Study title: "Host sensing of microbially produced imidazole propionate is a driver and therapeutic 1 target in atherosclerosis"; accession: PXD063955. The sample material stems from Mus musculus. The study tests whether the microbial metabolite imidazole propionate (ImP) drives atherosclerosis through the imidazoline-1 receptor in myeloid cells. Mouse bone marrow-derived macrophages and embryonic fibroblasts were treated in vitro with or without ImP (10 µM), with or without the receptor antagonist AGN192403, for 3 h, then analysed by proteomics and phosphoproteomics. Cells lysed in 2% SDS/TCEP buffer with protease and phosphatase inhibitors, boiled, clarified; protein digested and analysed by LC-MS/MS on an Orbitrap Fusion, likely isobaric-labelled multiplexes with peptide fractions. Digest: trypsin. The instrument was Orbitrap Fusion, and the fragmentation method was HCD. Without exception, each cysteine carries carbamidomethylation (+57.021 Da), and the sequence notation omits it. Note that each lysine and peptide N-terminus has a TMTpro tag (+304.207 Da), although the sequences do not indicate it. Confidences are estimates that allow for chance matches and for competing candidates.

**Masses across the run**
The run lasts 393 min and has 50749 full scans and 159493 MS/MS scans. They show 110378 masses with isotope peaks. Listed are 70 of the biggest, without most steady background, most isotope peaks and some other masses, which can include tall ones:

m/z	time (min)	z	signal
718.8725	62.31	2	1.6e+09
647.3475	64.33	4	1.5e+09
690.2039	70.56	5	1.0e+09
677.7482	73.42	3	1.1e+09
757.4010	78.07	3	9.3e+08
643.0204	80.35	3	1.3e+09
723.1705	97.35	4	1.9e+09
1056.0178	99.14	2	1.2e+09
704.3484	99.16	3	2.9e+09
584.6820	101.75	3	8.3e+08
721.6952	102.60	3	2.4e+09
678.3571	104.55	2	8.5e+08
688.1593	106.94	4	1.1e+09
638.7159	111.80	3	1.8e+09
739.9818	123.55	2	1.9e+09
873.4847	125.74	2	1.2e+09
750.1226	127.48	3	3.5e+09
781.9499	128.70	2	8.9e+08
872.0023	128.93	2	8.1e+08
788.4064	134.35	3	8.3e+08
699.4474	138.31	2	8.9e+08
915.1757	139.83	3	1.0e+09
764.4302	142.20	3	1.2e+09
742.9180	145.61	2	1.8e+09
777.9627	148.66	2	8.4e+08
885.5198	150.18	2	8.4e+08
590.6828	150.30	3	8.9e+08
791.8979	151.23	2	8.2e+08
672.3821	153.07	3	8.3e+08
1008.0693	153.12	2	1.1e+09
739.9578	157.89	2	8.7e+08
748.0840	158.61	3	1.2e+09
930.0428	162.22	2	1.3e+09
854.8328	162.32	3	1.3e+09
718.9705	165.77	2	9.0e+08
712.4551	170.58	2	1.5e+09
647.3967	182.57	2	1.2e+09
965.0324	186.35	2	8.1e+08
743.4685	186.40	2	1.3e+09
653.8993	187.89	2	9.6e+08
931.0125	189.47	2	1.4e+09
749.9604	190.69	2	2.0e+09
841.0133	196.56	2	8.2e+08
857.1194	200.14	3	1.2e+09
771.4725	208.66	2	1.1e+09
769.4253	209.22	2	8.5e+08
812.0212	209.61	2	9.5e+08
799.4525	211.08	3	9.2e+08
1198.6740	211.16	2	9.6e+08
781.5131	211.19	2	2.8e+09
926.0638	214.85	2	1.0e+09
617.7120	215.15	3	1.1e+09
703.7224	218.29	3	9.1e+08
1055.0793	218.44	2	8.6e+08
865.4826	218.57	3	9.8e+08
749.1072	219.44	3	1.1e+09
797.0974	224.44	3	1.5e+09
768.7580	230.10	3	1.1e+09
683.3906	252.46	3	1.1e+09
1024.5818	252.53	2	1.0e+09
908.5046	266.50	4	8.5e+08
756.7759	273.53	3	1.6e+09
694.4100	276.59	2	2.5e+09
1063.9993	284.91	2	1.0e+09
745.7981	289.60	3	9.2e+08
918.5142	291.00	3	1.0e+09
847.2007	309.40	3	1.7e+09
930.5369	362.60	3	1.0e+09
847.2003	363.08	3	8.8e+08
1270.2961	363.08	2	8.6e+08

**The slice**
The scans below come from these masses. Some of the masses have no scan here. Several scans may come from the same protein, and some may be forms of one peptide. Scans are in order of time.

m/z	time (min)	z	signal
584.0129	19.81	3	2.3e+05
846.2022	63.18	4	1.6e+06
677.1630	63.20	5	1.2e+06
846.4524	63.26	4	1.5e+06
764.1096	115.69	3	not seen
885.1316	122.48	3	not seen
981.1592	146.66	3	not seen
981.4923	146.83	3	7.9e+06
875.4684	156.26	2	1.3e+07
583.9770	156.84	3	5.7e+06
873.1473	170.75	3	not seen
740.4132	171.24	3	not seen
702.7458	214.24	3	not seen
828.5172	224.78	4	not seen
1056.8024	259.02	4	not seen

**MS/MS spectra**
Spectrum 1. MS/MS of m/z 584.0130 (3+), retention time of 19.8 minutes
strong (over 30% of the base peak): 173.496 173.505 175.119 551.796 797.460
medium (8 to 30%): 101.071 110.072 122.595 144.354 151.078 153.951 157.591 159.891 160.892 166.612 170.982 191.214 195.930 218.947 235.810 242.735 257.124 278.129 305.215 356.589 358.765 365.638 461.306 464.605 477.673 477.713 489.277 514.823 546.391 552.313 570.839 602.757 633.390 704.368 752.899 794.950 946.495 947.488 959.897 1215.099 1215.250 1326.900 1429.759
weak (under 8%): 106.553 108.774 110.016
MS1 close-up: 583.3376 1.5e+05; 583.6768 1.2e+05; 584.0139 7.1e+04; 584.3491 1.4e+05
ID: no peptide assigned

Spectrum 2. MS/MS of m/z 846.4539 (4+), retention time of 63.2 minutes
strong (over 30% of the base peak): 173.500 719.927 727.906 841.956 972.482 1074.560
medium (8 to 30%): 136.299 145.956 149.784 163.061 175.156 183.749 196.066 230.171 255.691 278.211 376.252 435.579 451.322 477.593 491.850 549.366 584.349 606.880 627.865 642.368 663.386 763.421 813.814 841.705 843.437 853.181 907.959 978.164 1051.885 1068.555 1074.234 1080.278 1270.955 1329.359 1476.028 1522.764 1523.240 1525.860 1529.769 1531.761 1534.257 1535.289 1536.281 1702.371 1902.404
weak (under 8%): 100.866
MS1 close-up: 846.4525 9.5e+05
ID: AKTEESAEACEEPEDDVKK selected as M+1
Chance of being right: 99%
Ions assigned: 376.252 is b1, 451.322 is y1, 491.850 is y3++, 549.366 is y4++, 584.349 is b5++, 606.880 is y5++, 627.865 is b6++, 663.386 is b7++, 719.927 is y7++, 727.906 is b8++, 763.421 is b9++, 841.705 is parent-H2O++++, 841.956 is parent-NH3++++, 843.437 is b10++, 907.959 is b11++, 972.482 is b12++, 1525.860 is b9

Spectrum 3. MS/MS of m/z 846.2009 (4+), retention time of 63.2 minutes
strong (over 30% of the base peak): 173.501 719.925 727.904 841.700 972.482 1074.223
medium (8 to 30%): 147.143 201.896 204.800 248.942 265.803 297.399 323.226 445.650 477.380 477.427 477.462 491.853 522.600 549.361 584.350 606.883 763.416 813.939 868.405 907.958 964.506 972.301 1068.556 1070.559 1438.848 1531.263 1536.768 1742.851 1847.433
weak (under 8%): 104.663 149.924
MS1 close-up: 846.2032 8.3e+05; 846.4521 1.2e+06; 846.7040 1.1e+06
ID: AKTEESAEACEEPEDDVKK
Chance of being right: 90%
Ions assigned: 491.853 is y3++, 549.361 is y4++, 584.350 is b5++, 606.883 is y5++, 719.925 is y7++, 727.904 is b8++, 763.416 is b9++, 841.700 is parent-H2O++++, 907.958 is b11++, 964.506 is y11++, 972.482 is b12++, 1438.848 is y7

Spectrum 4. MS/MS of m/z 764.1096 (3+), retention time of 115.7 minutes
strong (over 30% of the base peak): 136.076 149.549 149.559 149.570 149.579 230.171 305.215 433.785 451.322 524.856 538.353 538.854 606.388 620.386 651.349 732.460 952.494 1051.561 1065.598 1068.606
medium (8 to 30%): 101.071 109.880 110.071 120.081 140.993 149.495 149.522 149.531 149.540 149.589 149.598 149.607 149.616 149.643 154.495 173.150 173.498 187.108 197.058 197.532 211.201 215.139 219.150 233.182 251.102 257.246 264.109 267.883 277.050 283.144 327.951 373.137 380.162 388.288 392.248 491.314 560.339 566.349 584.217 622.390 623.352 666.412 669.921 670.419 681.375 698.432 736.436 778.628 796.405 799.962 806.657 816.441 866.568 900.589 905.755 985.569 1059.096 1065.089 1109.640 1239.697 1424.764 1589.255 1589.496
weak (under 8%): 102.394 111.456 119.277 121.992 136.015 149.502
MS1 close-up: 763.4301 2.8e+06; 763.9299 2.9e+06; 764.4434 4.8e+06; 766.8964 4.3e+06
ID: KEPLYVGVDDDK
Chance of being right: 99%
Ions assigned: 136.076 is immonium Y, 305.215 is intact tag, 433.785 is b2++, 451.322 is y1, 538.854 is b4++, 566.349 is y2, 620.386 is b5++, 669.921 is b6++, 670.419 is b6++ M+1, 681.375 is y3, 698.432 is b7++, 796.405 is y4, 866.568 is b2, 952.494 is y6, 1051.561 is y7, 1424.764 is y10

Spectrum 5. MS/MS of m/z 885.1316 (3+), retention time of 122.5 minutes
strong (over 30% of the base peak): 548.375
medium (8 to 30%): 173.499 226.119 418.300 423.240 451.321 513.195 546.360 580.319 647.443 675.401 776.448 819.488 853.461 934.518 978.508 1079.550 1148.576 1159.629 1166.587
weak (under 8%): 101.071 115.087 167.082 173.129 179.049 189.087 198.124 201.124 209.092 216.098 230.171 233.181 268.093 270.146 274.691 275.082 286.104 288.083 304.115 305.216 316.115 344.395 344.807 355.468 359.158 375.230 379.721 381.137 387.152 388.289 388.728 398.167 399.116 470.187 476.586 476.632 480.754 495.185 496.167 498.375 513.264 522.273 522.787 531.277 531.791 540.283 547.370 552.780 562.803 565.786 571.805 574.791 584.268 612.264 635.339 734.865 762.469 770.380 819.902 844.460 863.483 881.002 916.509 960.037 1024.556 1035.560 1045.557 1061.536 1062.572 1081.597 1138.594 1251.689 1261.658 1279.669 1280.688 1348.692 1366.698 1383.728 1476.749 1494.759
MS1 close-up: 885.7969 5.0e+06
ID: LQETSDTSLSQPQN[Deamidated]GDVPK
Chance of being right: 99%
Ions assigned: 101.071 is immonium Q, 173.129 is int SL-CO, 189.087 is int TS, 198.124 is int QP-CO, 201.124 is int SL, 216.098 is int SQ, 226.119 is int QP, 274.691 is y2++, 286.104 is int TSD-H2O, 288.083 is int N[Deamidated]GD, 304.115 is int TSD, 305.216 is intact tag, 359.158 is int QET, 387.152 is int N[Deamidated]GDV, 398.167 is int PQN[Deamidated]G, 418.300 is b1, 451.321 is y1, 513.195 is int PQN[Deamidated]GD, 522.787 is y7-H2O++, 531.791 is y7++, 546.360 is b2, 548.375 is y2, 571.805 is y8-NH3++, 580.319 is y8++, 612.264 is int PQN[Deamidated]GDV, 635.339 is y9-H2O++, 647.443 is y3, 675.401 is b3, 762.469 is y4, 776.448 is b4, 819.488 is y5, 863.483 is b5, 916.509 is y6-H2O, 934.518 is y6, 978.508 is b6, 1045.557 is y7-NH3, 1061.536 is b7-H2O, 1062.572 is y7, 1079.550 is b7, 1138.594 is a8, 1148.576 is b8-H2O, 1159.629 is y8, 1166.587 is b8, 1261.658 is b9-H2O, 1279.669 is b9, 1348.692 is b10-H2O, 1366.698 is b10, 1476.749 is b11-H2O, 1494.759 is b11

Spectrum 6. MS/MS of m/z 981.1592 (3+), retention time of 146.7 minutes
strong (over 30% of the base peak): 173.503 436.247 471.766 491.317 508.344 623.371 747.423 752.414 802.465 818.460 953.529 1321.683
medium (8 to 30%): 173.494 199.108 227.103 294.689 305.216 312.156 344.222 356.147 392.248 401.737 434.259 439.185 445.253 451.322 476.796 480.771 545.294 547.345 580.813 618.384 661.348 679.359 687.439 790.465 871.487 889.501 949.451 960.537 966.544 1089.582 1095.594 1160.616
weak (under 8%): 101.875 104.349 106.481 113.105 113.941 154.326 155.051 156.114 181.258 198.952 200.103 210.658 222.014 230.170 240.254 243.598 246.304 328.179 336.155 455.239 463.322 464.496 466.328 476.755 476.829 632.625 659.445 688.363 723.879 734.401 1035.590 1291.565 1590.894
ID: SVPVDSAEAQSGGMPEETLEN[Deamidated]GK
Chance of being right: 99%
Ions assigned: 305.216 is intact tag, 312.156 is int PVD, 356.147 is int PEE, 392.248 is b1, 451.322 is y1, 463.322 is a2, 491.317 is b2, 508.344 is y2, 623.371 is y3, 659.445 is a4, 661.348 is y9++, 687.439 is b4, 734.401 is y4-H2O, 752.414 is y4, 802.465 is b5, 871.487 is b6-H2O, 889.501 is b6, 960.537 is b7, 966.544 is y6, 1089.582 is b8, 1095.594 is y7, 1160.616 is b9, 1321.683 is y9

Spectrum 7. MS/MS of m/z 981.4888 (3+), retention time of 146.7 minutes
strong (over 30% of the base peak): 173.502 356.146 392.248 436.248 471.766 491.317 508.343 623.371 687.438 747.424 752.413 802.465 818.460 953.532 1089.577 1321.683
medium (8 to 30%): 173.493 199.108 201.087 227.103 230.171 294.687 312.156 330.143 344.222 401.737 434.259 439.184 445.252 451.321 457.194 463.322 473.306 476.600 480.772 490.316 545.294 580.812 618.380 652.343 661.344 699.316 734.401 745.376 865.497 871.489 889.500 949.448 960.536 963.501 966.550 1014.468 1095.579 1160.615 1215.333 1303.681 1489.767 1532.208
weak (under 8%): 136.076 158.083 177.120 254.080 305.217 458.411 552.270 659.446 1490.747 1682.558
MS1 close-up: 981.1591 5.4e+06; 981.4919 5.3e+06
ID: SVPVDSAEAQSGGMPEETLEN[Deamidated]GK selected as M+1
Chance of being right: 90%
Ions assigned: 199.108 is int PE-CO, 201.087 is int AE, 227.103 is int PE, 305.217 is intact tag, 312.156 is int PVD, 330.143 is int QSGG, 356.146 is int PEE, 392.248 is b1, 451.321 is y1, 457.194 is int PEET, 463.322 is a2, 473.306 is b2-H2O, 491.317 is b2, 508.343 is y2, 623.371 is y3, 652.343 is y9-H2O++, 659.446 is a4, 661.344 is y9++, 687.438 is b4, 734.401 is y4-H2O, 752.413 is y4, 802.465 is b5, 865.497 is y5, 871.489 is b6-H2O, 889.500 is b6, 960.536 is b7, 966.550 is y6, 1089.577 is b8, 1095.579 is y7, 1160.615 is b9, 1303.681 is y9-H2O, 1321.683 is y9

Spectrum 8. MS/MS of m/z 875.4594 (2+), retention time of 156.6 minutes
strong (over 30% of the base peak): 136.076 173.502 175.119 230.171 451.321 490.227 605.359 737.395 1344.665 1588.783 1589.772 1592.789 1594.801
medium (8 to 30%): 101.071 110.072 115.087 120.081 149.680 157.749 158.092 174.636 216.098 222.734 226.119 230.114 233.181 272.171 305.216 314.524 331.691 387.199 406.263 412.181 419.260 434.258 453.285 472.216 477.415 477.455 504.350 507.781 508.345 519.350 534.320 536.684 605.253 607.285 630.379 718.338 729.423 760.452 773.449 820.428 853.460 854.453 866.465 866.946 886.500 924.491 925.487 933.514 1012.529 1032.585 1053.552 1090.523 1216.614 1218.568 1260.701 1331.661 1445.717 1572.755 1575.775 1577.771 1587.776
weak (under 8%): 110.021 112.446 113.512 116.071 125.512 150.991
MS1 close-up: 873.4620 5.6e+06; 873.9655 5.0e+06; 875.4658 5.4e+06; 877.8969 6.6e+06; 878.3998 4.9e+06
ID: NLQCLVIDEADR
Chance of being right: 99%
Ions assigned: 101.071 is immonium Q, 158.092 is y1-NH3, 175.119 is y1, 305.216 is intact tag, 419.260 is b1, 472.216 is y4-H2O, 490.227 is y4, 504.350 is a2, 605.253 is y5, 718.338 is y6, 820.428 is b4, 866.465 is parent-H2O++, 866.946 is parent-NH3++, 933.514 is b5, 1032.585 is b6, 1090.523 is y9, 1218.568 is y10, 1260.701 is b8, 1331.661 is y11

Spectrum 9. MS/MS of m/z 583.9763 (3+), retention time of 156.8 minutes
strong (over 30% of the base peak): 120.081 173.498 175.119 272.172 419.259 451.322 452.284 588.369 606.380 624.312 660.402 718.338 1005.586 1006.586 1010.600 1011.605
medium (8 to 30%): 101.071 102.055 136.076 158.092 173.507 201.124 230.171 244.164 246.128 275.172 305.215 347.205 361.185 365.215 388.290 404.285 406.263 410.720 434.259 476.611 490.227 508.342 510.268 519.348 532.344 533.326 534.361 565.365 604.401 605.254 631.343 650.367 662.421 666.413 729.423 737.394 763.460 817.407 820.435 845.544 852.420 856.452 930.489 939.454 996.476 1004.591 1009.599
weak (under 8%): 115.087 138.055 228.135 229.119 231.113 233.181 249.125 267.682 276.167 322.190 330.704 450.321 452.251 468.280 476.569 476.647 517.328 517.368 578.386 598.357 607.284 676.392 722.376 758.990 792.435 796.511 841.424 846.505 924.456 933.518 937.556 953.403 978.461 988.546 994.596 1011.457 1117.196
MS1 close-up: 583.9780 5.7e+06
The same neutral mass as scan 8, in a different charge state and at about the same time. The peaks in common include scan 8's b1, b4, b5, y1, y4, y5 and y6.
ID: NLQCLVIDEADR
Chance of being right: 99%
Ions assigned: 101.071 is immonium Q, 102.055 is immonium E, 158.092 is y1-NH3, 175.119 is y1, 305.215 is intact tag, 361.185 is y3, 419.259 is b1, 490.227 is y4, 532.344 is b2, 605.254 is y5, 660.402 is b3, 718.338 is y6, 792.435 is a4, 817.407 is y7, 820.435 is b4, 930.489 is y8, 933.518 is b5
Probably co-isolated: TLSFGSDLNYATR [z=3] - 276.167 is y2, 347.205 is y3, 510.268 is y4, 519.348 is b2, 606.380 is b3, 624.312 is y5, 737.394 is y6, 852.420 is y7, 939.454 is y8, 996.476 is y9

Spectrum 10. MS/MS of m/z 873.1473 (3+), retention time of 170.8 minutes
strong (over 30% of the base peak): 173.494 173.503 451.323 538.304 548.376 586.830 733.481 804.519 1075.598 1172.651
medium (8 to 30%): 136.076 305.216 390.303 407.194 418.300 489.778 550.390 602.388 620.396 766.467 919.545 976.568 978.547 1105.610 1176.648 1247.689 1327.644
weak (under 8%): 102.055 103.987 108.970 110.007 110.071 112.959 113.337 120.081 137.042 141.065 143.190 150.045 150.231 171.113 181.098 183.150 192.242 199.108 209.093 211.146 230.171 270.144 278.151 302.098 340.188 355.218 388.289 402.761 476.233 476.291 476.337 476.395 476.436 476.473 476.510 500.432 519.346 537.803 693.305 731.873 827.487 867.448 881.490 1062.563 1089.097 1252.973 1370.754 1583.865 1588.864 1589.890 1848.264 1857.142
ID: LTTLAN[Deamidated]GEAAPTPPPDSEVK
Chance of being right: 99%
Ions assigned: 102.055 is immonium E, 171.113 is int PT-CO, 181.098 is int PT-H2O, 199.108 is int PT, 270.144 is int APT, 302.098 is int N[Deamidated]GE, 305.216 is intact tag, 390.303 is a1, 407.194 is int PPPD, 418.300 is b1, 451.323 is y1, 489.778 is y6++, 519.346 is b2, 538.304 is y7++, 550.390 is y2, 586.830 is y8++, 602.388 is b3-H2O, 620.396 is b3, 733.481 is b4, 766.467 is y4, 804.519 is b5, 881.490 is y5, 919.545 is b6, 976.568 is b7, 978.547 is y6, 1075.598 is y7, 1105.610 is b8, 1172.651 is y8, 1176.648 is b9, 1247.689 is b10, 1370.754 is y10

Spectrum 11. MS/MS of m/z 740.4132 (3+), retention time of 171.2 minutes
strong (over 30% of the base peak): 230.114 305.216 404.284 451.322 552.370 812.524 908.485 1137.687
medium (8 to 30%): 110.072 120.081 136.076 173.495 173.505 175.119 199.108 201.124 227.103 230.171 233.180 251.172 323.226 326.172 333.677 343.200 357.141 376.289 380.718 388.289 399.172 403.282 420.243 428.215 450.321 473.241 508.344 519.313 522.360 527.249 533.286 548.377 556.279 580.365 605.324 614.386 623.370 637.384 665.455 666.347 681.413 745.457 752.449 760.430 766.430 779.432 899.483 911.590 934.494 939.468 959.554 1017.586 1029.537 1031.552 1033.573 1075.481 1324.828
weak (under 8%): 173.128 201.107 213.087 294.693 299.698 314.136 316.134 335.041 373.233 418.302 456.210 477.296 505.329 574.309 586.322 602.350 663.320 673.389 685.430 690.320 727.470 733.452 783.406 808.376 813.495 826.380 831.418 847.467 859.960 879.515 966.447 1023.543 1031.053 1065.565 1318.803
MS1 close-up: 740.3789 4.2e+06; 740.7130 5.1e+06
ID: VPPFVDLNVSSHDGK
Chance of being right: 99%
Ions assigned: 110.072 is immonium H, 120.081 is immonium F, 305.216 is intact tag, 376.289 is a1, 380.718 is y4++, 404.284 is b1, 451.322 is y1, 508.344 is y2, 556.279 is int PPFVD, 574.309 is y8++, 623.370 is y3, 745.457 is b4, 760.430 is y4, 847.467 is y5, 859.960 is y13++, 899.483 is y14-H2O++, 908.485 is y14++, 934.494 is y6, 959.554 is b6, 1033.573 is y7
Probably co-isolated: DVM[Oxidation]ICPDTSLEDAK [z=3] - 519.313 is b2, 522.360 is y2, 637.384 is y3, 666.347 is b3, 766.430 is y4, 779.432 is b4, 879.515 is y5, 939.468 is b5

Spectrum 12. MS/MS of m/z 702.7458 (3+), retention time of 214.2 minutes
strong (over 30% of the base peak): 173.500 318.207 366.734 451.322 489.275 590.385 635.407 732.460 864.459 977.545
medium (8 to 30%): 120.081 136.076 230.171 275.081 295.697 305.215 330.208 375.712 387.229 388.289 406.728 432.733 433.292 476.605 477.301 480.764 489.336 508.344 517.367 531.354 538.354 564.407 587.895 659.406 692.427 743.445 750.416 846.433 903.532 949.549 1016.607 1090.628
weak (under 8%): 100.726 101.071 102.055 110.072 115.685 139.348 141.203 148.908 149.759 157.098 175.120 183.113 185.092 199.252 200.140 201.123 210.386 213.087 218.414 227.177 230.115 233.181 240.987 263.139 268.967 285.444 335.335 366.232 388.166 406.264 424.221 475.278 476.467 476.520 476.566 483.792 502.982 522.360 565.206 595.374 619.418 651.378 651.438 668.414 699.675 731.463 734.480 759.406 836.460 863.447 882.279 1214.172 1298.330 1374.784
ID: TAICNLILGNPPSK
Chance of being right: 99%
Ions assigned: 157.098 is int PS-CO, 185.092 is int PS, 227.177 is int LI, 275.081 is int CN, 305.215 is intact tag, 318.207 is y3++, 366.734 is y4++, 388.166 is int ICN, 406.264 is b1, 451.322 is y1, 477.301 is b2, 538.354 is y2, 590.385 is b3, 635.407 is y3, 732.460 is y4, 750.416 is b4, 836.460 is a5, 864.459 is b5, 903.532 is y6, 949.549 is a6, 977.545 is b6, 1016.607 is y7, 1090.628 is b7, 1374.784 is b10

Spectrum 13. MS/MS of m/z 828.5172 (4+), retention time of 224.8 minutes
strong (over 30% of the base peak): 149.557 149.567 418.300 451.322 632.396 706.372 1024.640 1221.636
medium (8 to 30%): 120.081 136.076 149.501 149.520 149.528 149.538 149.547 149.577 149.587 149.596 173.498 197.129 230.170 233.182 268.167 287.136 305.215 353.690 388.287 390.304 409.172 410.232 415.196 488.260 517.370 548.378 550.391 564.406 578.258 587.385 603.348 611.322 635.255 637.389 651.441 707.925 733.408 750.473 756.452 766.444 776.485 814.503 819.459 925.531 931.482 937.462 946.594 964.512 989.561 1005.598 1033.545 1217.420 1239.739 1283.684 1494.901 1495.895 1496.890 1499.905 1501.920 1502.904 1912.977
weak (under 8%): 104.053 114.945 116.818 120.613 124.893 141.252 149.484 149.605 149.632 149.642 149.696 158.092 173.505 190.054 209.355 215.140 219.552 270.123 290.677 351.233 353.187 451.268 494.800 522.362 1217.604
ID: not identified

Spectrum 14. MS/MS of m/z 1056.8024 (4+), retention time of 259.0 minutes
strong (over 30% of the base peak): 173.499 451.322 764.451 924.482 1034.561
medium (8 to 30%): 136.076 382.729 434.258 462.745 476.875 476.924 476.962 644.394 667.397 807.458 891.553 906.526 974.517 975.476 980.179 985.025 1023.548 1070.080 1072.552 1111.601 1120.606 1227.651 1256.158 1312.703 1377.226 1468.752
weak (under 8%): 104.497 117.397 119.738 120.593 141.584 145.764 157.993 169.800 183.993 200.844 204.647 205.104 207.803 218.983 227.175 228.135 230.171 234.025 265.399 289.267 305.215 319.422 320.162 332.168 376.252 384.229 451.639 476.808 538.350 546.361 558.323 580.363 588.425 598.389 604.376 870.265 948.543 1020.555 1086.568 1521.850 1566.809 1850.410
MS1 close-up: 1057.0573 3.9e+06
ID: EPLYVGVDDDKEVATVDGLEQGYVVCPSEK selected as M+1
Chance of being right: 95%
Ions assigned: 136.076 is immonium Y, 305.215 is intact tag, 320.162 is int YVG, 382.729 is y4++, 434.258 is b1, 451.322 is y1, 462.745 is y5++, 580.363 is y2, 644.394 is b3, 667.397 is y3, 764.451 is y4, 807.458 is b4, 906.526 is b5, 924.482 is y5, 985.025 is b12++, 1023.548 is y6, 1034.561 is b13++, 1070.080 is b14++, 1111.601 is b15-H2O++, 1120.606 is b15++, 1227.651 is b17++, 1256.158 is b18++, 1312.703 is b19++, 1377.226 is b20++

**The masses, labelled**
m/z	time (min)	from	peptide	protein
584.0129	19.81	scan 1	unassigned	-
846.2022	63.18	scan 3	AKTEESAEACEEPEDDVKK	Ddx18
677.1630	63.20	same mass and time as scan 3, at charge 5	AKTEESAEACEEPEDDVKK	Ddx18
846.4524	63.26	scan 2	AKTEESAEACEEPEDDVKK selected as M+1	Ddx18
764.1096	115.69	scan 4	KEPLYVGVDDDK	Ddx18
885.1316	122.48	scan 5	LQETSDTSLSQPQN[Deamidated]GDVPK	Ddx18
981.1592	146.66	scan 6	SVPVDSAEAQSGGMPEETLEN[Deamidated]GK	Ddx18
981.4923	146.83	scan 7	SVPVDSAEAQSGGMPEETLEN[Deamidated]GK selected as M+1	Ddx18
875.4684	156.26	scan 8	NLQCLVIDEADR	Ddx18
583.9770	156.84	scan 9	NLQCLVIDEADR	Ddx18
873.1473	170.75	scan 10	LTTLAN[Deamidated]GEAAPTPPPDSEVK	Ddx18
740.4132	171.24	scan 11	VPPFVDLNVSSHDGK	Ddx18
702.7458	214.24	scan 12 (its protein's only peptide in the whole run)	TAICNLILGNPPSK	Pno1 (rests on one peptide)
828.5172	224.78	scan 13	unassigned	-
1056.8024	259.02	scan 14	EPLYVGVDDDKEVATVDGLEQGYVVCPSEK selected as M+1	Ddx18

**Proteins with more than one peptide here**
- Scans 2, 3, 4, 5, 6, 7, 8, 9, 10, 11 and 14: 8 peptides of ATP-dependent RNA helicase DDX18 (Ddx18, Q8K363). These scans cover residues 27-45, 60-82, 90-109, 129-147, 316-327, 371-401 and 607-621 of its 660 residues.